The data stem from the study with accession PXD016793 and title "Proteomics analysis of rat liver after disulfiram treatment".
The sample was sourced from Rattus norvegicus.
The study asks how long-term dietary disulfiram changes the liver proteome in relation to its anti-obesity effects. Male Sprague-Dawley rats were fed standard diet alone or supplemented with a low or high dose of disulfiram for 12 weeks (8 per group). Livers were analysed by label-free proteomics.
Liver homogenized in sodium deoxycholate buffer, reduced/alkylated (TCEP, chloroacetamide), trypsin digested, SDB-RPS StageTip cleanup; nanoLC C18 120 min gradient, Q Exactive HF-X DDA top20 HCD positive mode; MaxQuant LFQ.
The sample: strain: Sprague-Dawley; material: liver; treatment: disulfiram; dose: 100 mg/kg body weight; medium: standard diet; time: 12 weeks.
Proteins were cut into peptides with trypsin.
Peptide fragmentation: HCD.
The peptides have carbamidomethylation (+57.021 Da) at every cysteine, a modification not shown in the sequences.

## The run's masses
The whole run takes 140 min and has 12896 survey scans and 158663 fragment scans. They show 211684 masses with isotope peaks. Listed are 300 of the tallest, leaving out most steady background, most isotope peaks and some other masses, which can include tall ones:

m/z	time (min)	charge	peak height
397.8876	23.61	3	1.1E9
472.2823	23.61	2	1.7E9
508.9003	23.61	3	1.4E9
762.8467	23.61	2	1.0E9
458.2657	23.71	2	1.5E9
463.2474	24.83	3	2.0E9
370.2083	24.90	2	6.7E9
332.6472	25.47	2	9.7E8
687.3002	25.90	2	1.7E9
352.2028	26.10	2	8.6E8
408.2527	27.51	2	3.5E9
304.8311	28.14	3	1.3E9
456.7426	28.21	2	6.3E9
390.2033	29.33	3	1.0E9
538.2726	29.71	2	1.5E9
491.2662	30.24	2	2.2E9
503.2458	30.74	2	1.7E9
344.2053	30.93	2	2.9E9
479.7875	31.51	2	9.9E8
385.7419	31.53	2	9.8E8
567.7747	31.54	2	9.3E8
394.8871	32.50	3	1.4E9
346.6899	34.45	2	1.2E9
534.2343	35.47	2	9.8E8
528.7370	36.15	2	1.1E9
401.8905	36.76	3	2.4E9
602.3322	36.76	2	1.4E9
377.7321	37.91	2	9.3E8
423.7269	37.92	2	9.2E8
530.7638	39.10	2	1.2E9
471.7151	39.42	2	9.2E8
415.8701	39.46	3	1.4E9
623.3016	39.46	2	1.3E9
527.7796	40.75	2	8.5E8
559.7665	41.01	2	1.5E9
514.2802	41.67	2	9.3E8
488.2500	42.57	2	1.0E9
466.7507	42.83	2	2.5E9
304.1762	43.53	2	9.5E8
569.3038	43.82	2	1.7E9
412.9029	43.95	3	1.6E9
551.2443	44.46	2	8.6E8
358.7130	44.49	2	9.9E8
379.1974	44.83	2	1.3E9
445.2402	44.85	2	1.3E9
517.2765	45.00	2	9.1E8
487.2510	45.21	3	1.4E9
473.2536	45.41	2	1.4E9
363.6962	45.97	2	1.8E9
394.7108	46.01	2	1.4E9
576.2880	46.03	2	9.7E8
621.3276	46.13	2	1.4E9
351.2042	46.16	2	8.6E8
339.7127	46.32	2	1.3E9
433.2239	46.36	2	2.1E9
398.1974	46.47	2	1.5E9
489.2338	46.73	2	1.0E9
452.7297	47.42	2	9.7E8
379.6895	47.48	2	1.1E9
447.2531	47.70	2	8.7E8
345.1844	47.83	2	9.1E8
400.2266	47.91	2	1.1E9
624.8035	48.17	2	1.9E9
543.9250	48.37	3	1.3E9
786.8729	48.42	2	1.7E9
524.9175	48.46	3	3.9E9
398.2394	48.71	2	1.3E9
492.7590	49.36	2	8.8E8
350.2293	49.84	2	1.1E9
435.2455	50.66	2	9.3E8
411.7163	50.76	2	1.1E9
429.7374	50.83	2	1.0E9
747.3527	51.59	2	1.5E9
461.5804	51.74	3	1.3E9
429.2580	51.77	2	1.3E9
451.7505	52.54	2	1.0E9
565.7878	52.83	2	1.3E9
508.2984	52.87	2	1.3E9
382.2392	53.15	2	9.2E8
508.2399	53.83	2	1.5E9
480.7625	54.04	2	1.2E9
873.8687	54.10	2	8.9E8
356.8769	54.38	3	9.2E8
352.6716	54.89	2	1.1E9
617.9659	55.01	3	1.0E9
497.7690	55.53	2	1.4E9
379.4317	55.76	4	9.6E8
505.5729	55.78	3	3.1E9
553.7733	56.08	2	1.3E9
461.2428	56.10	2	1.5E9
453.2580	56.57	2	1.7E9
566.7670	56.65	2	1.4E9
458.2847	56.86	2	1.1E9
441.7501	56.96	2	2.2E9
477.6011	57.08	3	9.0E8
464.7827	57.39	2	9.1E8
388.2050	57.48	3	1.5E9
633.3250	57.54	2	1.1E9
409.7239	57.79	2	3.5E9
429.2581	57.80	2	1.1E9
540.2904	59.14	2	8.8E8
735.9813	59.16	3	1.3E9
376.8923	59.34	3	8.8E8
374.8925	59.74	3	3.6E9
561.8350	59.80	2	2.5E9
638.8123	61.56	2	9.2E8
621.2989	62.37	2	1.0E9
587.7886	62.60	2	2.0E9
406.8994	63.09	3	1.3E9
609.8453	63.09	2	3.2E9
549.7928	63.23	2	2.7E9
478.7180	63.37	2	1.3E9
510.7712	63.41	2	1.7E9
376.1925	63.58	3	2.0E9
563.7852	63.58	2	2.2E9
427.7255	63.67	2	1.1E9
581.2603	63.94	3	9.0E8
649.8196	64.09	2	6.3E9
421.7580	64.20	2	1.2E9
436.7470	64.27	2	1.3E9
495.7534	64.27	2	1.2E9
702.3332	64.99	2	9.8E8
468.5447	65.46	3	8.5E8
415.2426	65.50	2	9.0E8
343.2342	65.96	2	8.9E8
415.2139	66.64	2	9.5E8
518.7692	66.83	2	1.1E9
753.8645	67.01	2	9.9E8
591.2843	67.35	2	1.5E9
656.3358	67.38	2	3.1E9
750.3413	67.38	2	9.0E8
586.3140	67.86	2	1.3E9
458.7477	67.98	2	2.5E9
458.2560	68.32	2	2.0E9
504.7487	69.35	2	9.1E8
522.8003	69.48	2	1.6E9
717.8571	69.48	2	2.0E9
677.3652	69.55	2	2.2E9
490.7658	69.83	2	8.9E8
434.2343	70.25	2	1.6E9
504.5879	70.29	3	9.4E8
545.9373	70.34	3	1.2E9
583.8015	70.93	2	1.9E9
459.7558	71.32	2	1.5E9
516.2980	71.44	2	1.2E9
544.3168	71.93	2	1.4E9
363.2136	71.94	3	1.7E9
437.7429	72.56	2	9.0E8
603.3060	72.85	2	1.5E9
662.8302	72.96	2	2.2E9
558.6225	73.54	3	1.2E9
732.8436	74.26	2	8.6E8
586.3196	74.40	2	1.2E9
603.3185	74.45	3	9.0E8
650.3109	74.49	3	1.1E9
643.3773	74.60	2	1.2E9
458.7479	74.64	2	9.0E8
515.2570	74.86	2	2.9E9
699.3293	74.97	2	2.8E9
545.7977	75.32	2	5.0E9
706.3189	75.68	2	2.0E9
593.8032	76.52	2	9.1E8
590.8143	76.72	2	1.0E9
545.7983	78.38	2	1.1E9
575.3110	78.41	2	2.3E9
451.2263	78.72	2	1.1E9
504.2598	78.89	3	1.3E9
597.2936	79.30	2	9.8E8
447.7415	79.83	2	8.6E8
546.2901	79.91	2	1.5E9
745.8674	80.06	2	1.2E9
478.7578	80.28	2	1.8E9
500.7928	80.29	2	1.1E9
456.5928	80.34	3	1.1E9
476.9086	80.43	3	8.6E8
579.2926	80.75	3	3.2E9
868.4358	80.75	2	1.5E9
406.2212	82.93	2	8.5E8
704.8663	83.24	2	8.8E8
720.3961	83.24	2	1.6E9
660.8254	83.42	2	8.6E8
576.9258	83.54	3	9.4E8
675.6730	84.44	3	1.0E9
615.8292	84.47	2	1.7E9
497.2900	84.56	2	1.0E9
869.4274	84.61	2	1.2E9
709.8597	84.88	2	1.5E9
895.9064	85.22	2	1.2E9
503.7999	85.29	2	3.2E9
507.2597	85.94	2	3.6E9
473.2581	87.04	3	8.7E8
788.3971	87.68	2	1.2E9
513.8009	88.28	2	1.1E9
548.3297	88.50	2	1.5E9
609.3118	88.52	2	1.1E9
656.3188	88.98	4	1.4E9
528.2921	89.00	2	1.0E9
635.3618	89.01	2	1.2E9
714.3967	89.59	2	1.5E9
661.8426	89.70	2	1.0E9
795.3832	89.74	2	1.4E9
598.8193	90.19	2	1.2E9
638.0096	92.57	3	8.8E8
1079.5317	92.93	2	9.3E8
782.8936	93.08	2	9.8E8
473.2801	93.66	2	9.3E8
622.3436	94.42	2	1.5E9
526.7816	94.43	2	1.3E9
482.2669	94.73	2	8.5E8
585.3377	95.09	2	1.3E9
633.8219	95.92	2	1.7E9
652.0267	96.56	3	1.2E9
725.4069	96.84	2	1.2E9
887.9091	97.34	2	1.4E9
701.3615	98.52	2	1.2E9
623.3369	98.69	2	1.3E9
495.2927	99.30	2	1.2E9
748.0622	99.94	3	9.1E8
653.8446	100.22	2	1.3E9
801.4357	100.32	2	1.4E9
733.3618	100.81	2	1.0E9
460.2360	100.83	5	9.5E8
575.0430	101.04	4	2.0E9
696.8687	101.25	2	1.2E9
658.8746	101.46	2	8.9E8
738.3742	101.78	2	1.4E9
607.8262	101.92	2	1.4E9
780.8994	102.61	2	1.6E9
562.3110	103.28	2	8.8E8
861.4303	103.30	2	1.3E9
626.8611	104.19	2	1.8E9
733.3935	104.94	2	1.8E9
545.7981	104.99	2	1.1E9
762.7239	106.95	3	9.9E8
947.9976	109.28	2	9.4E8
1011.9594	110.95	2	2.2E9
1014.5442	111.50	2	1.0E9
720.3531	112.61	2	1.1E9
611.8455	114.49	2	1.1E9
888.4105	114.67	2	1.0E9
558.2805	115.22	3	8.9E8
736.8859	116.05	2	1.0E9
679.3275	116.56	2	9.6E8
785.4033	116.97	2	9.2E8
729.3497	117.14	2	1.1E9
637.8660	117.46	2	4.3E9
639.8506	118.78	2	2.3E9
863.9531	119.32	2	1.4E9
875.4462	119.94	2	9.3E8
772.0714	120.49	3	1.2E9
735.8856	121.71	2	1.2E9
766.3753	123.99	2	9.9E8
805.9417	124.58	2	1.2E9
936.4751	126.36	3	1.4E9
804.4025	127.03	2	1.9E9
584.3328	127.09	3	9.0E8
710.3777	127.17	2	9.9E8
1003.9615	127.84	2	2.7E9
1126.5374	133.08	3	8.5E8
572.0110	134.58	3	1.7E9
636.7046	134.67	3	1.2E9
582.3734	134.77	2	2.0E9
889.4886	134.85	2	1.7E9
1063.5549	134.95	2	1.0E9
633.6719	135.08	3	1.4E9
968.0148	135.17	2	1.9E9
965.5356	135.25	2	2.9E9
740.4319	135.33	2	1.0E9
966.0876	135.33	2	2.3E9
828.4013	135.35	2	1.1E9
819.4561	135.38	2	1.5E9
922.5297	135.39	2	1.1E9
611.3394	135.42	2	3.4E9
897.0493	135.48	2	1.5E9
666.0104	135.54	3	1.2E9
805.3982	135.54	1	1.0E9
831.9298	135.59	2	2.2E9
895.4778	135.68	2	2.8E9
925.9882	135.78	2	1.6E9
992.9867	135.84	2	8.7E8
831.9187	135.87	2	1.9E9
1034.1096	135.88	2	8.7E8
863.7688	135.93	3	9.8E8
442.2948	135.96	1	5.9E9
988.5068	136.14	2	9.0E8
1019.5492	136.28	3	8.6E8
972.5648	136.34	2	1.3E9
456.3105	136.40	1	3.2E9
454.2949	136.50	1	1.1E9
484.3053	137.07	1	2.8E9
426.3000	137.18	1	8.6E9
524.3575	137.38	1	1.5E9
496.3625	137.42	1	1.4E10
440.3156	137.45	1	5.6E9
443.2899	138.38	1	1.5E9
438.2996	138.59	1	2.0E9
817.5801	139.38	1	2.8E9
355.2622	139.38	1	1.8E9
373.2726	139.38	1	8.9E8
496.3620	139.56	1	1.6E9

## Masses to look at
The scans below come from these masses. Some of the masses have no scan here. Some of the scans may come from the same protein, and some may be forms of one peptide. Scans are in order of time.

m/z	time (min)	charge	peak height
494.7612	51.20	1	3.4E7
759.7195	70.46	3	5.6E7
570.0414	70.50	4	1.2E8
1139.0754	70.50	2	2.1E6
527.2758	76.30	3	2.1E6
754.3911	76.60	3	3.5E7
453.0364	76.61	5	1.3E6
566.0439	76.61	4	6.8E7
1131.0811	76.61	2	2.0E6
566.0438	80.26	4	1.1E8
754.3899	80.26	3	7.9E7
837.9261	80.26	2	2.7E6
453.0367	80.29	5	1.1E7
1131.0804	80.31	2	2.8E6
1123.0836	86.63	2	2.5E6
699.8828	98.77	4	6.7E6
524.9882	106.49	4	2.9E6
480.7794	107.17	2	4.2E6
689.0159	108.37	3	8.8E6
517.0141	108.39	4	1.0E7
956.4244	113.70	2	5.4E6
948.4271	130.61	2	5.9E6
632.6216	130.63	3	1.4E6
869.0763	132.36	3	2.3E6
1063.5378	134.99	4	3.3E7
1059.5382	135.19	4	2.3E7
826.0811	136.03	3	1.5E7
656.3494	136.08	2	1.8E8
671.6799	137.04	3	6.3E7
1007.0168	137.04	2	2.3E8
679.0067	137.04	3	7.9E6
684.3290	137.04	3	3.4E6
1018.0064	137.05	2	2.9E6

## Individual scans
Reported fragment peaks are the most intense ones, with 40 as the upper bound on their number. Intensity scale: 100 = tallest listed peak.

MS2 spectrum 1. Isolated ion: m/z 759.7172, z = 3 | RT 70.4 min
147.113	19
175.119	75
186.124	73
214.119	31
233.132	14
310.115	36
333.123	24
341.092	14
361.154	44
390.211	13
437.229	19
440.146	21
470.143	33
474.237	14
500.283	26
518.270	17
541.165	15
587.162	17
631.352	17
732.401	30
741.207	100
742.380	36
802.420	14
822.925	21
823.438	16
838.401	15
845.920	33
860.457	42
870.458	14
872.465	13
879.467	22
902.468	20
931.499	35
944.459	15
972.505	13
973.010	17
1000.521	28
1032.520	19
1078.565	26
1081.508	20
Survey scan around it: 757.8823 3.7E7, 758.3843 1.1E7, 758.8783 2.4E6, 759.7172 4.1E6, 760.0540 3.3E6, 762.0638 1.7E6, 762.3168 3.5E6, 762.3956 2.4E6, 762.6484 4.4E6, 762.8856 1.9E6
ID: NVM(ox)LLSTIHHDQPM(ox)KPLDR (prob. 0.90)
Source protein: UDP-glucuronosyltransferase 2B2 (Ugt2b, P08541)
What each peak is: y1 = 175.119; a2 = 186.124; b2 = 214.119; b3 = 361.154; b4 = 474.237; y4 = 500.283; y14²⁺ = 845.920; y15-CH4SO²⁺ = 870.458; y7 = 872.465; y15²⁺ = 902.468; y8 = 1000.521; y17²⁺ = 1032.520

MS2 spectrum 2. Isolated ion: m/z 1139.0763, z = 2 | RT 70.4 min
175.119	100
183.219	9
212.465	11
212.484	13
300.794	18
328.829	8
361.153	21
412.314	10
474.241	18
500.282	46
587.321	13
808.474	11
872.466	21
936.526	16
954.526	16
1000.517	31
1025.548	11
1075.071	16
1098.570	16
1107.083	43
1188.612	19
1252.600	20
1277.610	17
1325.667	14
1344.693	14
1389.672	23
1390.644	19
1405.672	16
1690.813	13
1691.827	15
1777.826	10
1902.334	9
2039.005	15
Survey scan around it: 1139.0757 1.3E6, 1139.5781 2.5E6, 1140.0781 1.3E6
Same neutral mass as scan 1, in a different charge state and at about the same time. Recurring here: scan 1's b3, b4, y1, y4, y7 and y8.
ID: NVM(ox)LLSTIHHDQPM(ox)KPLDR (prob. 0.99)
Source protein: UDP-glucuronosyltransferase 2B2 (Ugt2b, P08541)
What each peak is: y1 = 175.119; b3 = 361.153; b4 = 474.241; y4 = 500.282; b5 = 587.321; y7 = 872.466; y8-CH4SO = 936.526; y8 = 1000.517; b9 = 1025.548; precursor-CH4SO²⁺ = 1107.083; y10-CH4SO = 1188.612; y10 = 1252.600; b11 = 1277.610; y11-CH4SO = 1325.667; y11 = 1389.672; b12 = 1405.672; y14 = 1690.813; y14 iso1 = 1691.827

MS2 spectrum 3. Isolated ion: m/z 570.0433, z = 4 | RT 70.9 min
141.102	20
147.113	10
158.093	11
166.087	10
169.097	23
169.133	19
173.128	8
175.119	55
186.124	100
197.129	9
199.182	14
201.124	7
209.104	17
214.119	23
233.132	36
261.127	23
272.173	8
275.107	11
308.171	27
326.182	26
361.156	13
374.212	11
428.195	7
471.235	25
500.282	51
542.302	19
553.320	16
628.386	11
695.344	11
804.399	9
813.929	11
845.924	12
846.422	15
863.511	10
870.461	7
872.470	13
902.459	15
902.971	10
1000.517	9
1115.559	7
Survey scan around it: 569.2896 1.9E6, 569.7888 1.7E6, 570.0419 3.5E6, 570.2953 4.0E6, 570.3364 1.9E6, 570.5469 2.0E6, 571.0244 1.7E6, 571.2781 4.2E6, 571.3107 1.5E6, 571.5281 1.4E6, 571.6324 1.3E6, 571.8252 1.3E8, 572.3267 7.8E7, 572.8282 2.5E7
The same neutral mass as scan 2, at another charge and at about the same time. Shared peaks include scan 2's b3, y1, y4, y7 and y8.
ID: NVM(ox)LLSTIHHDQPM(ox)KPLDR (prob. 0.99)
Source protein: UDP-glucuronosyltransferase 2B2 (Ugt2b, P08541)
What each peak is: y1-NH3 = 158.093; int. LS-CO = 173.128; y1 = 175.119; a2 = 186.124; int. LS = 201.124; b2 = 214.119; int. M(ox)L-CO = 233.132; int. M(ox)L = 261.127; b3 = 361.156; int. M(ox)LL = 374.212; y4 = 500.282; y5 = 628.386; y11²⁺ = 695.344; y14-CH4SO²⁺ = 813.929; y14²⁺ = 845.924; y14²⁺ iso1 = 846.422; b8-H2O = 870.461; y7 = 872.470; y15²⁺ = 902.459; y8 = 1000.517; y9 = 1115.559

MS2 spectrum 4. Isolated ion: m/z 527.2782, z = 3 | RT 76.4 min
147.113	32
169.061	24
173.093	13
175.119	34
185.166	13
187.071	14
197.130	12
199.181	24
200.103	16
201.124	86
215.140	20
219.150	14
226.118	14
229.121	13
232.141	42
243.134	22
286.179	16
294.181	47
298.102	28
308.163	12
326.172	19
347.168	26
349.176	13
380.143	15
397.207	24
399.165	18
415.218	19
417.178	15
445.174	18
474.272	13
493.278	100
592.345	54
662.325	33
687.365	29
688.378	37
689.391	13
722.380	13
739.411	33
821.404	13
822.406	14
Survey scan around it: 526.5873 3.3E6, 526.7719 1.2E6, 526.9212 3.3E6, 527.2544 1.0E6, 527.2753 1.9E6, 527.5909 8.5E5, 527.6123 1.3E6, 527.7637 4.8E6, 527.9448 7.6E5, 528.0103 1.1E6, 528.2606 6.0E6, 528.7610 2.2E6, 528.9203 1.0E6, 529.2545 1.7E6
ID: QDHAQQLATIVEAR (prob. 0.90)
Source protein: Nuclear mitotic apparatus protein 1 (Numa1, F1LW91)
What each peak is: y1 = 175.119; y4-NH3²⁺ = 229.121; y5²⁺ = 294.181; y4 = 474.272; b7 = 821.404

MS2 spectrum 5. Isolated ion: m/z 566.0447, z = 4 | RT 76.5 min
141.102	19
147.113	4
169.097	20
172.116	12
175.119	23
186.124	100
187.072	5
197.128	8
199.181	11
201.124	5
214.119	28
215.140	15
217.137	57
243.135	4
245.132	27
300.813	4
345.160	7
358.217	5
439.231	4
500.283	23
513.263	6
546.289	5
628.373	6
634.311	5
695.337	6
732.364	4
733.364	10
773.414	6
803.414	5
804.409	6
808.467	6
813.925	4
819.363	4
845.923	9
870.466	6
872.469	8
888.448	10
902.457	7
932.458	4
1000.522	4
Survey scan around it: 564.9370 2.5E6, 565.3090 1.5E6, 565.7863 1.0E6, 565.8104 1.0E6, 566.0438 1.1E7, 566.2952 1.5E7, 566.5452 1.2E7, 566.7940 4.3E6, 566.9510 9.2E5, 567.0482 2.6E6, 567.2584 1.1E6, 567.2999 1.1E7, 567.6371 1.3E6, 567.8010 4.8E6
Against scan 1, this peptide measures about 15.98 Da lighter. Recurring here: that scan's b2, y1, y4, y7, y8, y14²⁺ and y15²⁺.
ID: NVMLLSTIHHDQPM(ox)KPLDR (prob. 0.99)
Source protein: UDP-glucuronosyltransferase 2B2 (Ugt2b, P08541)
What each peak is: y1 = 175.119; a2 = 186.124; int. TI-H2O = 197.128; int. LS = 201.124; b2 = 214.119; int. TI = 215.140; int. ML-CO = 217.137; int. ML = 245.132; b3 = 345.160; int. MLL = 358.217; int. STIH = 439.231; y4 = 500.283; y5 = 628.373; y7-CH4SO = 808.467; y14-CH4SO²⁺ = 813.925; y14²⁺ = 845.923; y15-CH4SO²⁺ = 870.466; y7 = 872.469; y15²⁺ = 902.457; y8 = 1000.522

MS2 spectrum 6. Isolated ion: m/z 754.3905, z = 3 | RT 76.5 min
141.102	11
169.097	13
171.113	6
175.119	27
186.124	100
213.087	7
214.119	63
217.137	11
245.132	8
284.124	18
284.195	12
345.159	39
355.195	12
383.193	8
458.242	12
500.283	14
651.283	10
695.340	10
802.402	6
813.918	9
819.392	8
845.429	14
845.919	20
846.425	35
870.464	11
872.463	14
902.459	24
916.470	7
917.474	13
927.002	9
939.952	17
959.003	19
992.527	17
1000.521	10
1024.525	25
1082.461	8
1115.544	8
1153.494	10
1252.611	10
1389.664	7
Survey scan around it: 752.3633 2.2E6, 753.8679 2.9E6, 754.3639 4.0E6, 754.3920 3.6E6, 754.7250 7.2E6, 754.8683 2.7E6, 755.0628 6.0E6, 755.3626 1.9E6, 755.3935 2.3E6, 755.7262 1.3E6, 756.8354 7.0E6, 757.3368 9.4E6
Same neutral mass as scan 5, at another charge and at about the same time. Recurring here: that scan's b2, b3, y1, y4, y7, y8, y14²⁺ and y15²⁺.
ID: NVMLLSTIHHDQPM(ox)KPLDR (prob. 0.99)
Source protein: UDP-glucuronosyltransferase 2B2 (Ugt2b, P08541)
What each peak is: y1 = 175.119; a2 = 186.124; b2 = 214.119; int. ML-CO = 217.137; int. ML = 245.132; b3 = 345.159; b4 = 458.242; y4 = 500.283; y13²⁺ = 802.402; y14-CH4SO²⁺ = 813.918; y14²⁺ = 845.919; y14²⁺ iso1 = 846.425; y15-CH4SO²⁺ = 870.464; y7 = 872.463; y15²⁺ = 902.459; y16-CH4SO²⁺ = 927.002; y16²⁺ = 959.003; b9-NH3 = 992.527; y8 = 1000.521; y17²⁺ = 1024.525; y9 = 1115.544; y10 = 1252.611; y11 = 1389.664

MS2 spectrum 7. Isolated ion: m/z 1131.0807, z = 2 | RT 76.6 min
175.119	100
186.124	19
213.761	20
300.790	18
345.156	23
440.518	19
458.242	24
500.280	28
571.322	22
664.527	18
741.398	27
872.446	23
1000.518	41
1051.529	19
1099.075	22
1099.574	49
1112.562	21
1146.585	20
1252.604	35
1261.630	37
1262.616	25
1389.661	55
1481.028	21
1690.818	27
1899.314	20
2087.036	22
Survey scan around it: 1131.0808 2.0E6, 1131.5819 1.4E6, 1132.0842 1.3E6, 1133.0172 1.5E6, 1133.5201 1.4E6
The same neutral mass as scan 6, at another charge and at about the same time. Shared peaks include that scan's b3, b4, y1, y4, y8, y10 and y11.
ID: NVMLLSTIHHDQPM(ox)KPLDR (prob. 0.90)
Source protein: UDP-glucuronosyltransferase 2B2 (Ugt2b, P08541)
What each peak is: y1 = 175.119; a2 = 186.124; b3 = 345.156; b4 = 458.242; y4 = 500.280; b5 = 571.322; b7-H2O = 741.398; b15-H2O²⁺ = 872.446; y8 = 1000.518; precursor-CH4SO²⁺ = 1099.075; precursor-CH4SO²⁺ iso1 = 1099.574; b10 = 1146.585; y10 = 1252.604; b11 = 1261.630; y11 = 1389.661; y14 = 1690.818; b18 = 2087.036

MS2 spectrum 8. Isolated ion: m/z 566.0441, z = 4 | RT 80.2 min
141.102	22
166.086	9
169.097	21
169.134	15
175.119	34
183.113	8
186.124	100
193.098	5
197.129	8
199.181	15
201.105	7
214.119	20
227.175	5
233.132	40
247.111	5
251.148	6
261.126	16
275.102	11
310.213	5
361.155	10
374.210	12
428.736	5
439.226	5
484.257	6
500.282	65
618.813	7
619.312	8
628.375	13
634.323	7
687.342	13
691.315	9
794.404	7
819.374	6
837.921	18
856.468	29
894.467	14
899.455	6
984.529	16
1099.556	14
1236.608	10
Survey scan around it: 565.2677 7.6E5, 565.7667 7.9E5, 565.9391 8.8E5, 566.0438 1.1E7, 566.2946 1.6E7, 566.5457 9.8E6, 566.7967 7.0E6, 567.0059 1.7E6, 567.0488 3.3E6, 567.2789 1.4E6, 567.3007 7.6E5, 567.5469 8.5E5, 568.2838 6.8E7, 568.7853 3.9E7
Same neutral mass as scan 6, at another charge, but 4 min later. A modification may sit on another residue here, which would move the fragments between the two sites. The peaks in common include scan 6's b2, y1 and y4.
ID: NVM(ox)LLSTIHHDQPMKPLDR (prob. 0.99)
Source protein: UDP-glucuronosyltransferase 2B2 (Ugt2b, P08541)
What each peak is: y1 = 175.119; a2 = 186.124; int. LL-CO = 199.181; b2 = 214.119; int. LL = 227.175; int. M(ox)L-CO = 233.132; int. VM(ox) = 247.111; int. IH = 251.148; int. M(ox)L = 261.126; b3 = 361.155; int. M(ox)LL = 374.210; y7²⁺ = 428.736; int. STIH = 439.226; y8-NH3²⁺ = 484.257; y4 = 500.282; y10²⁺ = 618.813; y10²⁺ iso1 = 619.312; y5 = 628.375; y11²⁺ = 687.342; y13²⁺ = 794.404; y14²⁺ = 837.921; y7 = 856.468; y15²⁺ = 894.467; y8 = 984.529; y9 = 1099.556; y10 = 1236.608

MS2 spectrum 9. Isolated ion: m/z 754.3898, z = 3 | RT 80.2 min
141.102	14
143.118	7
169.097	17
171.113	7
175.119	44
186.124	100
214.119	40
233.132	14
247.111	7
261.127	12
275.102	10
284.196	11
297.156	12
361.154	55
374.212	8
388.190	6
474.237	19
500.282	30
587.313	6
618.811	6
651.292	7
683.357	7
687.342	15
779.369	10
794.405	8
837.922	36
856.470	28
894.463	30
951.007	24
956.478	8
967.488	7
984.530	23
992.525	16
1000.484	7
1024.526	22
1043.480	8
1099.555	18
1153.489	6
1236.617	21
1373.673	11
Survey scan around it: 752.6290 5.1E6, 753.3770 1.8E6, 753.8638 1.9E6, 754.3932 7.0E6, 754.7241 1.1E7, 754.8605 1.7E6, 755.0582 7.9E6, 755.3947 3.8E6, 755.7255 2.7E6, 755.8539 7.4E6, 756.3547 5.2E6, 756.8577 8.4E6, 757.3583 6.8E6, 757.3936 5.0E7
Same neutral mass as scan 8, at another charge and at about the same time. Recurring here: that scan's y8, y9, y10, y10²⁺, y11²⁺, y13²⁺, y14²⁺ and y15²⁺.
ID: NVM(ox)LLSTIHHDQPMKPLDR (prob. 0.99)
Source protein: UDP-glucuronosyltransferase 2B2 (Ugt2b, P08541)
What each peak is: y1 = 175.119; a2 = 186.124; b2 = 214.119; int. M(ox)L-CO = 233.132; int. VM(ox) = 247.111; int. M(ox)L = 261.127; b3-CH4SO = 297.156; b3 = 361.154; int. M(ox)LL = 374.212; b4 = 474.237; y4 = 500.282; y10²⁺ = 618.811; y11²⁺ = 687.342; y13²⁺ = 794.405; y14²⁺ = 837.922; y7 = 856.470; y15²⁺ = 894.463; y16²⁺ = 951.007; y8 = 984.530; y17-CH4SO²⁺ = 992.525; y17²⁺ = 1024.526; y9 = 1099.555; y10 = 1236.617; y11 = 1373.673

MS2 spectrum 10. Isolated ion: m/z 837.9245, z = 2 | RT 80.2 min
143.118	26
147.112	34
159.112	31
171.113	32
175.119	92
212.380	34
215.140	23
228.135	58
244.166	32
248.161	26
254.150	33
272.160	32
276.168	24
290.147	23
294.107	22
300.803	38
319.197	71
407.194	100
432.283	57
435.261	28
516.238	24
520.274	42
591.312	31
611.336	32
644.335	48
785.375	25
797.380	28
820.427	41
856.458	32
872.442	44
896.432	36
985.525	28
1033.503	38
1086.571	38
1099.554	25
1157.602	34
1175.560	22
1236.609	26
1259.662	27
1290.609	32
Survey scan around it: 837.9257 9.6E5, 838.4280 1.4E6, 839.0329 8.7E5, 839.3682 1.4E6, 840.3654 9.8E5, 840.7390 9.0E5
ID: LCAATATILDKPEDR via the M+1 peak (prob. 0.80)
Source protein: D-dopachrome decarboxylase (Ddt, P80254), if the peptide is right
What each peak is: y1 = 175.119; y2 = 290.147; y4 = 516.238; y5 = 644.335; y7 = 872.442; y8 = 985.525; y9 = 1086.571; y10 = 1157.602

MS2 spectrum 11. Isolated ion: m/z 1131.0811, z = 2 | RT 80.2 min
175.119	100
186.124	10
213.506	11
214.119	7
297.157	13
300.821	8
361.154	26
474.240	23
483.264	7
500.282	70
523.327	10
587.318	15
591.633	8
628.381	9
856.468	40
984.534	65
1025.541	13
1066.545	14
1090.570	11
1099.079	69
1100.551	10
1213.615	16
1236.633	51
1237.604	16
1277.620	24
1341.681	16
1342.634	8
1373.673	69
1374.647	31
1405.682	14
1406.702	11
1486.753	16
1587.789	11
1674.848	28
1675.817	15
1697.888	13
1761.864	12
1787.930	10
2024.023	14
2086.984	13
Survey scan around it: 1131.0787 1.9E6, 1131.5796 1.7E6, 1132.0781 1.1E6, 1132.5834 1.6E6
Same neutral mass as scan 9, at another charge and at about the same time. Shared peaks include scan 9's b3, b4, y1, y4, y7, y8, y10 and y11.
ID: NVM(ox)LLSTIHHDQPMKPLDR (prob. 0.99)
Source protein: UDP-glucuronosyltransferase 2B2 (Ugt2b, P08541)
What each peak is: y1 = 175.119; a2 = 186.124; b2 = 214.119; b3-CH4SO = 297.157; b3 = 361.154; b4 = 474.240; y4-NH3 = 483.264; y4 = 500.282; b5-CH4SO = 523.327; b5 = 587.318; y5 = 628.381; y7 = 856.468; y8 = 984.534; b9 = 1025.541; precursor-CH4SO²⁺ = 1099.079; y10 = 1236.633; b11 = 1277.620; b12-CH4SO = 1341.681; y11 = 1373.673; b12 = 1405.682; y12 = 1486.753; y13 = 1587.789; y14 = 1674.848; b15-CH4SO = 1697.888; b15 = 1761.864; y15 = 1787.930

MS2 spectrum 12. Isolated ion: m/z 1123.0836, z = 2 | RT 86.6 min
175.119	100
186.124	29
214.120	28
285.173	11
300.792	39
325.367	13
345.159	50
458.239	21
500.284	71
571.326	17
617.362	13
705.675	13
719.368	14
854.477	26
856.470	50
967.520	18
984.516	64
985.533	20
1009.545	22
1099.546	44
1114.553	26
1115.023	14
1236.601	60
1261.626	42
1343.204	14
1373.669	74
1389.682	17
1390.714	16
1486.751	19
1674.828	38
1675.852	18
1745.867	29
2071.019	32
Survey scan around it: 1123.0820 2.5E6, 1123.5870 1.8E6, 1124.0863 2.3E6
Against scan 7, this peptide measures about 15.99 Da lighter. Recurring here: that scan's b3, b4, b5, b11, y1 and y4. Moved by the same mass: scan 7's b18 to 2071.019, y8 to 984.516, y10 to 1236.601, y11 to 1373.669, y14 to 1674.828.
ID: NVMLLSTIHHDQPMKPLDR (prob. 0.99)
Source protein: UDP-glucuronosyltransferase 2B2 (Ugt2b, P08541)
What each peak is: y1 = 175.119; a2 = 186.124; b2 = 214.120; b3 = 345.159; b4 = 458.239; y4 = 500.284; b5 = 571.326; b8-H2O = 854.477; y7 = 856.470; y8-NH3 = 967.520; y8 = 984.516; b9 = 1009.545; y9 = 1099.546; precursor-NH3²⁺ = 1114.553; y10 = 1236.601; b11 = 1261.626; y11 = 1373.669; b12 = 1389.682; b13 = 1486.751; y14 = 1674.828; b15 = 1745.867; b18 = 2071.019

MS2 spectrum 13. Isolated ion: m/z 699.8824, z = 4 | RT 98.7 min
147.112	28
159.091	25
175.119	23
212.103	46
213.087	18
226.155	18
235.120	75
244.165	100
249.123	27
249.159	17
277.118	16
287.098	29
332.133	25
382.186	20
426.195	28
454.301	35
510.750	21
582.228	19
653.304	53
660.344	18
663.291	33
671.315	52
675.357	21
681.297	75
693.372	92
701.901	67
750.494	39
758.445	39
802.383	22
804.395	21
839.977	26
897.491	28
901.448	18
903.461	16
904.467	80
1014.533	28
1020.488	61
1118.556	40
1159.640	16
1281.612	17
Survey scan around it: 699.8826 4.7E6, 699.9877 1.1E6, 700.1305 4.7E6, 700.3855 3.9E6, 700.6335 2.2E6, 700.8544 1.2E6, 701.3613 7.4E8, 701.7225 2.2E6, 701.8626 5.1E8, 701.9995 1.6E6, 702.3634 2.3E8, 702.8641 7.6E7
ID: FPHPTLPNVDYIGGLHCKPAKPLPK (prob. 0.99)
Source protein: UDP-glucuronosyltransferase 2B2 (Ugt2b, P08541)
What each peak is: y1 = 147.112; int. PN = 212.103; y2-H2O = 226.155; int. PH = 235.120; y2 = 244.165; b3 = 382.186; int. PNVD = 426.195; y4 = 454.301; b6-H2O = 675.357; b6 = 693.372; y13²⁺ = 701.901; y7 = 750.494; y14²⁺ = 758.445; y15²⁺ = 839.977; y16²⁺ = 897.491; b8 = 904.467; b10 = 1118.556; y21²⁺ = 1159.640; b11 = 1281.612

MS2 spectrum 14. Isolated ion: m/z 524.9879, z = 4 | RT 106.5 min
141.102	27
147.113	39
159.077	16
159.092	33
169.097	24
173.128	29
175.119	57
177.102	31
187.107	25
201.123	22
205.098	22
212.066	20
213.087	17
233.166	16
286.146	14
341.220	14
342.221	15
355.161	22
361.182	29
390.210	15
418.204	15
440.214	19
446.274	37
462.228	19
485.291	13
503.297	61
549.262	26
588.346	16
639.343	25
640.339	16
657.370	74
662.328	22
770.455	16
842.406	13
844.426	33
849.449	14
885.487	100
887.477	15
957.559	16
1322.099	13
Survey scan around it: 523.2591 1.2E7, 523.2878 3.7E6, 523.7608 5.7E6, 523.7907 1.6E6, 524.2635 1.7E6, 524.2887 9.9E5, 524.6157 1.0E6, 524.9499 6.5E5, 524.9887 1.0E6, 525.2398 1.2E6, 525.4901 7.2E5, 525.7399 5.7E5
ID: unknown

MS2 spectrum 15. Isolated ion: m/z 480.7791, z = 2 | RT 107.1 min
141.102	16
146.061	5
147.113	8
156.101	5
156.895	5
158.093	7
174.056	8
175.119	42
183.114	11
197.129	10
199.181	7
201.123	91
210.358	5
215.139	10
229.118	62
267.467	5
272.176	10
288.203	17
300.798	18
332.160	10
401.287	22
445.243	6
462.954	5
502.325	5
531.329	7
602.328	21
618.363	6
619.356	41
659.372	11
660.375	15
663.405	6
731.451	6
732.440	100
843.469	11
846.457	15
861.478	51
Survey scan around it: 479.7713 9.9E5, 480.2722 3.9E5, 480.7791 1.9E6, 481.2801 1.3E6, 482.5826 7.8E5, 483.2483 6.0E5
ID: VEIW(diox)LIR (prob. 0.90)
Source protein: UDP-glucuronosyltransferase 2B2 (Ugt2b, P08541)
What each peak is: y1-NH3 = 158.093; y1 = 175.119; a2 = 201.123; b2 = 229.118; y2 = 288.203; int. IW(diox) = 332.160; y3 = 401.287; int. IW(diox)L = 445.243; y4-NH3 = 602.328; y4 = 619.356; y5 = 732.440; y6-H2O = 843.469; y6 = 861.478

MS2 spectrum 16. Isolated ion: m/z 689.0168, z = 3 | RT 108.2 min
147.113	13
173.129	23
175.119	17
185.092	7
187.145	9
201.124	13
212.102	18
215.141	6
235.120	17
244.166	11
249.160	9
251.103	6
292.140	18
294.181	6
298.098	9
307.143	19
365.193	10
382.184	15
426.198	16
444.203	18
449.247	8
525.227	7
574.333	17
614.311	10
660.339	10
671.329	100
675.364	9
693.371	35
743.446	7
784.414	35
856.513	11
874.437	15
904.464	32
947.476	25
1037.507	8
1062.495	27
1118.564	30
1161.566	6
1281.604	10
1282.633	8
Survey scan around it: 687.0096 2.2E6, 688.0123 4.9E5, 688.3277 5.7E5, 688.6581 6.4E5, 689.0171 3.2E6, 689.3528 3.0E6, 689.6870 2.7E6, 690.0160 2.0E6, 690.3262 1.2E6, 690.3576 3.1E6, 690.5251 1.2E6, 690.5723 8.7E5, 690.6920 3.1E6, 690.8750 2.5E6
Against scan 13, the neutral mass is about 731.47 Da lighter. Shared peaks include that scan's b3, b6, b8, b10 and y1.
ID: FPHPTLPNVDYIGGLHCK (prob. 0.99)
Source protein: UDP-glucuronosyltransferase 2B2 (Ugt2b, P08541)
What each peak is: y1 = 147.113; int. TL-CO = 187.145; int. PN = 212.102; int. TL = 215.141; int. PH = 235.120; int. HC = 298.098; y2 = 307.143; int. GGLH = 365.193; b3 = 382.184; int. PNVD = 426.198; y3 = 444.203; int. HPTL = 449.247; y5 = 614.311; y6 = 671.329; b6-H2O = 675.364; b6 = 693.371; y7 = 784.414; b8 = 904.464; y8 = 947.476; y9 = 1062.495; b10 = 1118.564; y10 = 1161.566

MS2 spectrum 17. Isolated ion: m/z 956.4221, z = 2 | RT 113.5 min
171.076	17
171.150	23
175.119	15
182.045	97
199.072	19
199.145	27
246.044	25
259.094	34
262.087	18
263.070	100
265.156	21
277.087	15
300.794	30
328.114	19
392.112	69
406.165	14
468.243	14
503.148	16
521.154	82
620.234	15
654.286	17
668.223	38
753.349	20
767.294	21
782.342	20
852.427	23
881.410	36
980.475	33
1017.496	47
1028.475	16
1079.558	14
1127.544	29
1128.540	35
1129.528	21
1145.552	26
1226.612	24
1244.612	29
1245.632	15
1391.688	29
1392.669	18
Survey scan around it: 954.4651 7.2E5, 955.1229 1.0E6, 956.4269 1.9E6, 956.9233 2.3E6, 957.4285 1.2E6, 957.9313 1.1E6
ID: DM(ox)EEFVQSSGEHGVVVF (prob. 0.90)
Source protein: UDP-glucuronosyltransferase 2B2 (Ugt2b, P08541)
What each peak is: int. VV-CO = 171.150; b2-CH4SO = 199.072; int. VV = 199.145; int. EE = 259.094; b2 = 263.070; y2 = 265.156; int. M(ox)E = 277.087; b3-CH4SO = 328.114; b3 = 392.112; b4-H2O = 503.148; b4 = 521.154; b5 = 668.223; b6 = 767.294; y10 = 1017.496; y11-H2O = 1127.544; y11-NH3 = 1128.540; y11 = 1145.552; y12-H2O = 1226.612; y12 = 1244.612; y13 = 1391.688

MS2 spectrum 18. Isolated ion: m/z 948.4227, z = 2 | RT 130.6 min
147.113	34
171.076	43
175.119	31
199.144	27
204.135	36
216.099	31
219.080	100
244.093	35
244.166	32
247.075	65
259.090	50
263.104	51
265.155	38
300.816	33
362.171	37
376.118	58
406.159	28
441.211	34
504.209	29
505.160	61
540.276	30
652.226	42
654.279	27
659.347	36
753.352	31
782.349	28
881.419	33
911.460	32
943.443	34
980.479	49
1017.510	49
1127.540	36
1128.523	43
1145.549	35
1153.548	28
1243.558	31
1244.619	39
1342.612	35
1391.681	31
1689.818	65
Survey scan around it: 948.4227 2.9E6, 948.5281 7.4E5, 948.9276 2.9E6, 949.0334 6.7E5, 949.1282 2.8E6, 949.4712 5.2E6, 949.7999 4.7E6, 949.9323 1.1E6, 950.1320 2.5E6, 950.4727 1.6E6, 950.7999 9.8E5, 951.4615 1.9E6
Against scan 17, the neutral mass is about 16.00 Da lighter. Recurring here: that scan's y2, y10, y11, y12 and y13. Shifted by that mass: scan 17's b2 to 247.075, b3 to 376.118, b4 to 505.160, b5 to 652.226.
ID: DMEEFVQSSGEHGVVVF (prob. 0.90)
Source protein: UDP-glucuronosyltransferase 2B2 (Ugt2b, P08541)
What each peak is: a2 = 219.080; b2 = 247.075; y2 = 265.155; b3 = 376.118; int. EEF = 406.159; b4 = 505.160; b5 = 652.226; y10 = 1017.510; y11-H2O = 1127.540; y11-NH3 = 1128.523; y11 = 1145.549; y12 = 1244.619; y13 = 1391.681

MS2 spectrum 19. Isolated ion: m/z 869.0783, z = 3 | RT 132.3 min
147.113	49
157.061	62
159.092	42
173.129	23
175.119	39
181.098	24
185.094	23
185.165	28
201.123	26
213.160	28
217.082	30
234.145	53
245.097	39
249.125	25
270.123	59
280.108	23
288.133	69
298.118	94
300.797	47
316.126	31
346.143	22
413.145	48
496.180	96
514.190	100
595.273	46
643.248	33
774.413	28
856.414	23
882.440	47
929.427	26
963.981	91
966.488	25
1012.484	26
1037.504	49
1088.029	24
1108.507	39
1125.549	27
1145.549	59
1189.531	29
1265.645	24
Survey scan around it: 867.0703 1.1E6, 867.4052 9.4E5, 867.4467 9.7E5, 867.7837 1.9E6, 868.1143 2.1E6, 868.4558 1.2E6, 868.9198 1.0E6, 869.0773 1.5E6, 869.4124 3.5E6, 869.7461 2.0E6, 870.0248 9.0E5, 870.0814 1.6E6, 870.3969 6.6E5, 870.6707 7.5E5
ID: EWDTFYSEILGRPTTVDETMSK (prob. 0.90)
Source protein: UDP-glucuronosyltransferase 2B2 (Ugt2b, P08541)
What each peak is: y1 = 147.113; immonium W = 159.092; int. TV-CO = 173.129; int. TV = 201.123; int. DT = 217.082; y2 = 234.145; int. TF = 249.125; a2 = 288.133; b2-H2O = 298.118; b2 = 316.126; b3-H2O = 413.145; b4-H2O = 514.190; y5 = 595.273; y14²⁺ = 774.413; y16²⁺ = 882.440; y17²⁺ = 963.981; y18²⁺ = 1037.504; y19²⁺ = 1088.029; y10 = 1108.507; y20²⁺ = 1145.549

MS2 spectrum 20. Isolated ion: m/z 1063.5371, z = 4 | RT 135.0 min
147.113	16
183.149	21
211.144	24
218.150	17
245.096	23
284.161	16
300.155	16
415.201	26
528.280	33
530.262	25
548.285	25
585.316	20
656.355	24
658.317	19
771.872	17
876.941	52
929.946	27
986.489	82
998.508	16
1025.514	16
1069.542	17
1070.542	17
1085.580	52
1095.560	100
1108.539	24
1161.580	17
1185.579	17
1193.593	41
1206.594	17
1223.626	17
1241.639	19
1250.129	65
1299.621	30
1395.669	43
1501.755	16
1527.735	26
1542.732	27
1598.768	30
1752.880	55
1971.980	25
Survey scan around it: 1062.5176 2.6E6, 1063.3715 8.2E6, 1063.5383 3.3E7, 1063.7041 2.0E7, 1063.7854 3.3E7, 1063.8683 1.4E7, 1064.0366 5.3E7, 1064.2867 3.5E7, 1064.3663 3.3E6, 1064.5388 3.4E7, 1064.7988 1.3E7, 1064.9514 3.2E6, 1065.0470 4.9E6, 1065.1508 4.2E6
ID: AFVTHGGANGLYEAIYHGIPM(ox)IGIPLFGDQPDNIAHMVAK (prob. 0.90)
Source protein: UDP-glucuronosyltransferase 2B2 (Ugt2b, P08541)
What each peak is: y1 = 147.113; int. IP-CO = 183.149; int. IP = 211.144; y2 = 218.150; int. PM(ox) = 245.096; int. GIPM(ox) = 415.201; int. PLFGD = 530.262; y10²⁺ = 548.285; y5 = 585.316; y6 = 656.355; int. PLFGDQ = 658.317; y14²⁺ = 771.872; y16²⁺ = 876.941; b18²⁺ = 929.946; b19²⁺ = 986.489; y9 = 998.508; b11 = 1025.514; y10 = 1095.560; b21²⁺ = 1108.539; b23²⁺ = 1193.593; y11-NH3 = 1206.594; y11 = 1223.626; b24²⁺ = 1250.129; b13-H2O = 1299.621; y13 = 1395.669; b15 = 1501.755; y14 = 1542.732; y16 = 1752.880; b19 = 1971.980

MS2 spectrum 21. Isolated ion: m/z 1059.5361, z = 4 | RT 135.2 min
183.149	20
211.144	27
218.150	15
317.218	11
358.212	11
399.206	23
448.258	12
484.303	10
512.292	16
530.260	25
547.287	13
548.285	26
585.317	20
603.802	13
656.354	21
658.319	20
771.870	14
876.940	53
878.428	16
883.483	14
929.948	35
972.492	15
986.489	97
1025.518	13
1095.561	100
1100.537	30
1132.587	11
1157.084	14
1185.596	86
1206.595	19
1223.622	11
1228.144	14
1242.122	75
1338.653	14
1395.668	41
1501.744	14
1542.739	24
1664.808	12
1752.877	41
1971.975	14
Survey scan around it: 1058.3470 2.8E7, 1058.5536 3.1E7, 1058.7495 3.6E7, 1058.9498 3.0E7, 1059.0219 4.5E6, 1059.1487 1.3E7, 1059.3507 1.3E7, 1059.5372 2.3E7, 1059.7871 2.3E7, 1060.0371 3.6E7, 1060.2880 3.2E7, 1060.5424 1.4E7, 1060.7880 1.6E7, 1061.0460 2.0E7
Against scan 20, this peptide measures about 16.00 Da lighter. Recurring here: that scan's y10, y10²⁺, y11, y13, y14, y14²⁺, y16 and y16²⁺. Shifted by that mass, divided by the ion's charge: that scan's b21²⁺ to 1100.537, b23²⁺ to 1185.596, b24²⁺ to 1242.122.
ID: AFVTHGGANGLYEAIYHGIPMIGIPLFGDQPDNIAHMVAK (prob. 0.99)
Source protein: UDP-glucuronosyltransferase 2B2 (Ugt2b, P08541)
What each peak is: int. IP-CO = 183.149; int. IP = 211.144; y2 = 218.150; y3 = 317.218; int. PLF = 358.212; int. GIPM = 399.206; y4 = 448.258; int. PMIGI = 512.292; int. PLFGD = 530.260; y10²⁺ = 548.285; y5 = 585.317; y11-NH3²⁺ = 603.802; y6 = 656.354; int. PLFGDQ = 658.319; y14²⁺ = 771.870; y16²⁺ = 876.940; y8 = 883.483; b18²⁺ = 929.948; b19²⁺ = 986.489; b11 = 1025.518; y10 = 1095.561; b21²⁺ = 1100.537; y21²⁺ = 1132.587; b22²⁺ = 1157.084; b23²⁺ = 1185.596; y11-NH3 = 1206.595; y11 = 1223.622; b24²⁺ = 1242.122; y12 = 1338.653; y13 = 1395.668; b15 = 1501.744; y14 = 1542.739; b16 = 1664.808; y16 = 1752.877; b19 = 1971.975

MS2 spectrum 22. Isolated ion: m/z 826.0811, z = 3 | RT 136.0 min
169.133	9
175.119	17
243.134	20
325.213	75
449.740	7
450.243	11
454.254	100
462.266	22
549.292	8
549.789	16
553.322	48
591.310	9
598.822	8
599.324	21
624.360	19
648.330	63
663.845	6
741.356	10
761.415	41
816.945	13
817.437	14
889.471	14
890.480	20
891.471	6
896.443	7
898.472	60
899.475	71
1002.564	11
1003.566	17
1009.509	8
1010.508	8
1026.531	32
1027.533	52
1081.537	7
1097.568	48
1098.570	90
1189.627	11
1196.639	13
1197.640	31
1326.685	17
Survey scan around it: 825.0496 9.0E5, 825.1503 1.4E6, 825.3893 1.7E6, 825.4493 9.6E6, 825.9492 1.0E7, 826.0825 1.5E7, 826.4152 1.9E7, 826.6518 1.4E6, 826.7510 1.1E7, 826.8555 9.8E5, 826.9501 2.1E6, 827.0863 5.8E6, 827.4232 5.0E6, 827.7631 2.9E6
ID: TM(ox)SKLDFLSALEEVIDNPFYK (prob. 0.50)
Source protein: UDP-glucuronosyltransferase 2B2 (Ugt2b, P08541), if the peptide is right
What each peak is: b13²⁺ = 741.356; y7 = 896.443; b18²⁺ = 1010.508

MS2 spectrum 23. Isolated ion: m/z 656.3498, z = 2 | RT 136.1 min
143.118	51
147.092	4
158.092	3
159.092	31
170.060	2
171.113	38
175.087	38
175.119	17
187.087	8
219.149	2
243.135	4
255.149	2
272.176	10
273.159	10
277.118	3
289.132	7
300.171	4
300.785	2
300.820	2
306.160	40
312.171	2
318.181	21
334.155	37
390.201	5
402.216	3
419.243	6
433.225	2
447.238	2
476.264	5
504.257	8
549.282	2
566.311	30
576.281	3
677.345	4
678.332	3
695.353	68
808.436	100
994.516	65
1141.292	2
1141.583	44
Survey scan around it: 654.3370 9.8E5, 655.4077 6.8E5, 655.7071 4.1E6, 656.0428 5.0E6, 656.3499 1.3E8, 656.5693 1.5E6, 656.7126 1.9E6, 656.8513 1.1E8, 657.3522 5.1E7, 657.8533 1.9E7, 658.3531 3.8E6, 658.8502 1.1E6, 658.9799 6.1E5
ID: AVFWIEFIMR (prob. 0.99)
Source protein: UDP-glucuronosyltransferase 2B2 (Ugt2b, P08541)
What each peak is: a2 = 143.118; y1-NH3 = 158.092; immonium W = 159.092; b2 = 171.113; y1 = 175.119; int. IE = 243.135; int. EF = 277.118; y2-NH3 = 289.132; b3-H2O = 300.171; y2 = 306.160; b3 = 318.181; int. FW = 334.155; int. IEF = 390.201; y3-NH3 = 402.216; y3 = 419.243; int. VFW = 433.225; int. FWI = 447.238; a4 = 476.264; b4 = 504.257; y4-NH3 = 549.282; y4 = 566.311; int. FWIE = 576.281; y5-H2O = 677.345; y5-NH3 = 678.332; y5 = 695.353; y6 = 808.436; y7 = 994.516; y8 = 1141.583

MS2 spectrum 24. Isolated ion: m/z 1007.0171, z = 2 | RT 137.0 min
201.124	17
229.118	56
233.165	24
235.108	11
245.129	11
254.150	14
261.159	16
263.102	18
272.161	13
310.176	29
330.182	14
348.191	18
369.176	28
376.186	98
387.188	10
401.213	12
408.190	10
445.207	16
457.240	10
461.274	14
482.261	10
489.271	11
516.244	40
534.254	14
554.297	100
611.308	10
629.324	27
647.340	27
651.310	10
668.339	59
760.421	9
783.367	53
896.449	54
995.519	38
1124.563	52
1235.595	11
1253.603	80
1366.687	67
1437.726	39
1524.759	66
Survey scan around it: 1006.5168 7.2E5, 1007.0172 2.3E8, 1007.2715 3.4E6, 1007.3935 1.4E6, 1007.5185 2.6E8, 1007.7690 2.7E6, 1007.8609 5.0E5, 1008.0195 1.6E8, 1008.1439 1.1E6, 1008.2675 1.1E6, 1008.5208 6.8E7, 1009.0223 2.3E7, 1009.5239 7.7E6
ID: LDFLSALEEVIDNPFYK (prob. 0.99)
Source protein: UDP-glucuronosyltransferase 2B2 (Ugt2b, P08541)
What each peak is: a2 = 201.124; b2 = 229.118; int. FL-CO = 233.165; int. DF-CO = 235.108; int. PF = 245.129; int. LSA-H2O = 254.150; int. FL = 261.159; int. DF = 263.102; int. LSA = 272.161; y2 = 310.176; a3 = 348.191; b3 = 376.186; int. PFY = 408.190; y3 = 457.240; a4 = 461.274; b4 = 489.271; y4 = 554.297; b6-H2O = 629.324; b6 = 647.340; y5-NH3 = 651.310; y5 = 668.339; b7 = 760.421; y6 = 783.367; y7 = 896.449; y8 = 995.519; y9 = 1124.563; y10-H2O = 1235.595; y10 = 1253.603; y11 = 1366.687; y12 = 1437.726; y13 = 1524.759

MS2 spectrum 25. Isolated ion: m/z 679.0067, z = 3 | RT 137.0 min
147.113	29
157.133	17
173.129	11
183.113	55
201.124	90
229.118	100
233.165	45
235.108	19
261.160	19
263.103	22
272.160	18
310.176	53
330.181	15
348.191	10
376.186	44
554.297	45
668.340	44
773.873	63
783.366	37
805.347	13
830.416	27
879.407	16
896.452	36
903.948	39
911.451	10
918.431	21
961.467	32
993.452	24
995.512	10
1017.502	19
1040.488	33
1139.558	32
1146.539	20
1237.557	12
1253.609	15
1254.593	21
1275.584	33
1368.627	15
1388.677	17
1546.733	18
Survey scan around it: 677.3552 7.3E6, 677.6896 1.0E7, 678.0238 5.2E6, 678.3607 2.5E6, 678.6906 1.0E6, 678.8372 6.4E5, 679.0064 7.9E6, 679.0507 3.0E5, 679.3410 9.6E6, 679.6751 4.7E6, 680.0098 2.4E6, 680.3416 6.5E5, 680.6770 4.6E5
Against scan 24, the neutral mass is about 21.98 Da heavier. The peaks in common include that scan's b2, b3, y2, y4, y5, y6, y7 and y8. Moved by the same mass: scan 24's y10 to 1275.584, y11 to 1388.677, y13 to 1546.733.
ID: LDFLSALEEVIDNPFYK + a sodium ion in place of a proton (+21.982 Da) (site open) (prob. 0.90)
Source protein: UDP-glucuronosyltransferase 2B2 (Ugt2b, P08541)
What each peak is: y1 = 147.113; a2 = 201.124; b2 = 229.118; int. FL-CO = 233.165; int. DF-CO = 235.108; int. FL = 261.160; int. DF = 263.103; int. LSA = 272.160; y2 = 310.176; a3 = 348.191; b3 = 376.186; y4 = 554.297; y5 = 668.340; y13²⁺ = 773.873; y6 = 783.366; y14²⁺ = 830.416; y7 = 896.452; y15²⁺ = 903.948; b8 = 911.451; y16²⁺ = 961.467; y8 = 995.512; b9 = 1040.488; b10 = 1139.558; y10 = 1275.584; y11 = 1388.677; y13 = 1546.733

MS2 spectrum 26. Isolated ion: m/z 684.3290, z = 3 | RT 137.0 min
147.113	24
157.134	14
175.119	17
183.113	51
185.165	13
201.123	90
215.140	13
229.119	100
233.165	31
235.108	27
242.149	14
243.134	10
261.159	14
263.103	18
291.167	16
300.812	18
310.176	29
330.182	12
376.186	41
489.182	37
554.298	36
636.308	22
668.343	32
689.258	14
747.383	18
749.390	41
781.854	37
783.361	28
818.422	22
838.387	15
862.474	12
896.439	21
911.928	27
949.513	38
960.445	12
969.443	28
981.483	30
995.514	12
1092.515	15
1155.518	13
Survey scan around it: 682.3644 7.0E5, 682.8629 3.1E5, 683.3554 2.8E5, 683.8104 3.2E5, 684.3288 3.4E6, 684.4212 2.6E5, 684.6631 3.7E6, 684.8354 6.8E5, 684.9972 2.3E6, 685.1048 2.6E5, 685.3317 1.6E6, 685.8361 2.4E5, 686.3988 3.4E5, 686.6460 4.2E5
Relative to scan 24, the neutral mass is about 37.95 Da heavier. Recurring here: scan 24's b2, b3, y2, y4, y5, y6, y7 and y8.
ID: LDFLSALEEVIDNPFYK and a calcium ion in place of two protons (+37.947 Da), position not fixed by the fragments (prob. 0.90)
Source protein: UDP-glucuronosyltransferase 2B2 (Ugt2b, P08541)
What each peak is: y1 = 147.113; a2 = 201.123; b2 = 229.119; int. FL-CO = 233.165; int. DF-CO = 235.108; int. FL = 261.159; int. DF = 263.103; y2 = 310.176; b3 = 376.186; y4 = 554.298; y5 = 668.343; y13²⁺ = 781.854; y6 = 783.361; y14²⁺ = 838.387; y7 = 896.439; y15²⁺ = 911.928; y16-H2O²⁺ = 960.445; y16²⁺ = 969.443; y8 = 995.514; b10 = 1155.518

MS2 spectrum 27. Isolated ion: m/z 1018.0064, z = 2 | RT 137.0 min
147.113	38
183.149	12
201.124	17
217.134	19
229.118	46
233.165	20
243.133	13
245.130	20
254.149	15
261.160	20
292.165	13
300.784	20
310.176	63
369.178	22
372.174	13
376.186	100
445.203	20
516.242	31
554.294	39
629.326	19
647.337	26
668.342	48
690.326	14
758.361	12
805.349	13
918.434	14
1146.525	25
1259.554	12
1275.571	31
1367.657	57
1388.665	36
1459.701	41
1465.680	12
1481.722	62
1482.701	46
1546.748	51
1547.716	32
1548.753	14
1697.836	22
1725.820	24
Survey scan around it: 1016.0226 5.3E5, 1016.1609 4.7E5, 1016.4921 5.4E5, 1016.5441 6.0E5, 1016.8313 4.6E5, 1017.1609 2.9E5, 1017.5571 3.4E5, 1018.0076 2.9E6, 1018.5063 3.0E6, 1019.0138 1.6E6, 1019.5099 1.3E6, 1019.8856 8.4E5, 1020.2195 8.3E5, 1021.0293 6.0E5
The same neutral mass as scan 25, in a different charge state and at about the same time. A modification may sit on another residue here, which would move the fragments between the two sites. Recurring here: scan 25's b3, y1, y2, y4, y5, y10, y11 and y13.
ID: LDFLSALEEVIDNPFYK with a sodium ion in place of a proton (+21.982 Da) (unlocalised) (prob. 0.90)
Source protein: UDP-glucuronosyltransferase 2B2 (Ugt2b, P08541)
What each peak is: y1 = 147.113; a2 = 201.124; int. PF-CO = 217.134; b2 = 229.118; int. FL-CO = 233.165; int. LE = 243.133; int. PF = 245.130; int. FL = 261.160; y2-H2O = 292.165; y2 = 310.176; int. LEE = 372.174; b3 = 376.186; y4 = 554.294; b6-H2O = 629.326; b6 = 647.337; y5 = 668.342; y6 = 805.349; y7 = 918.434; y9 = 1146.525; y10 = 1275.571; b12 = 1367.657; y11 = 1388.665; y12 = 1459.701; b13 = 1481.722; y13 = 1546.748; a15 = 1697.836; b15 = 1725.820

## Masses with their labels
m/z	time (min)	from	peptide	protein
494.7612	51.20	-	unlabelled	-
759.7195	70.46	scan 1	NVM(ox)LLSTIHHDQPM(ox)KPLDR	Ugt2b
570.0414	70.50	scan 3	NVM(ox)LLSTIHHDQPM(ox)KPLDR	Ugt2b
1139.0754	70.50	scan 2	NVM(ox)LLSTIHHDQPM(ox)KPLDR	Ugt2b
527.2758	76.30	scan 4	QDHAQQLATIVEAR	Numa1
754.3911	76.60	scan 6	NVMLLSTIHHDQPM(ox)KPLDR	Ugt2b
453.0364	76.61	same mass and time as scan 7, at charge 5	NVMLLSTIHHDQPM(ox)KPLDR	Ugt2b
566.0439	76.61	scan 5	NVMLLSTIHHDQPM(ox)KPLDR	Ugt2b
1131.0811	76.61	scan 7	NVMLLSTIHHDQPM(ox)KPLDR	Ugt2b
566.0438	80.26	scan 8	NVM(ox)LLSTIHHDQPMKPLDR	Ugt2b
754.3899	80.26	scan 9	NVM(ox)LLSTIHHDQPMKPLDR	Ugt2b
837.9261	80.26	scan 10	LCAATATILDKPEDR via the M+1 peak (uncertain)	Ddt, if the peptide is right
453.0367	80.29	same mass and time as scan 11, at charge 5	NVM(ox)LLSTIHHDQPMKPLDR	Ugt2b
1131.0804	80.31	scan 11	NVM(ox)LLSTIHHDQPMKPLDR	Ugt2b
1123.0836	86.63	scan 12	NVMLLSTIHHDQPMKPLDR	Ugt2b
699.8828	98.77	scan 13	FPHPTLPNVDYIGGLHCKPAKPLPK	Ugt2b
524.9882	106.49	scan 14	unlabelled	-
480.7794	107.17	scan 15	VEIW(diox)LIR	Ugt2b
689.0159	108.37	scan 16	FPHPTLPNVDYIGGLHCK	Ugt2b
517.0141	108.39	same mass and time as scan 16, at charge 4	FPHPTLPNVDYIGGLHCK	Ugt2b
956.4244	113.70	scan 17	DM(ox)EEFVQSSGEHGVVVF	Ugt2b
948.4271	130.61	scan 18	DMEEFVQSSGEHGVVVF	Ugt2b
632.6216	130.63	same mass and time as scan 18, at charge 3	DMEEFVQSSGEHGVVVF	Ugt2b
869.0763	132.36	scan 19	EWDTFYSEILGRPTTVDETMSK	Ugt2b
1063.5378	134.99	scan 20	AFVTHGGANGLYEAIYHGIPM(ox)IGIPLFGDQPDNIAHMVAK	Ugt2b
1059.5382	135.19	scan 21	AFVTHGGANGLYEAIYHGIPMIGIPLFGDQPDNIAHMVAK	Ugt2b
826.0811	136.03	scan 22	TM(ox)SKLDFLSALEEVIDNPFYK (uncertain)	Ugt2b, if the peptide is right
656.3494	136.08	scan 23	AVFWIEFIMR	Ugt2b
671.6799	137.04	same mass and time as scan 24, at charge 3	LDFLSALEEVIDNPFYK	Ugt2b
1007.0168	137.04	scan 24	LDFLSALEEVIDNPFYK	Ugt2b
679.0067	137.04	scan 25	LDFLSALEEVIDNPFYK + a sodium ion in place of a proton (+21.982 Da) (site open)	Ugt2b
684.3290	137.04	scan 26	LDFLSALEEVIDNPFYK with a calcium ion in place of two protons (+37.947 Da); the site is not settled	Ugt2b
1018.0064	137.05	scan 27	LDFLSALEEVIDNPFYK and a sodium ion in place of a proton (+21.982 Da), position not fixed by the fragments	Ugt2b

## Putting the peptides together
- Scans 1, 2, 3, 5, 6, 7, 8, 9, 11, 12, 13, 15, 16, 17, 18, 19, 20, 21, 23, 24, 25, 26 and 27: 9 peptides of UDP-glucuronosyltransferase 2B2 (Ugt2b, P08541). These scans cover residues 232-260, 267-308, 371-410, 424-440 and 442-470 of its 530 residues. Scan 22 may belong here too.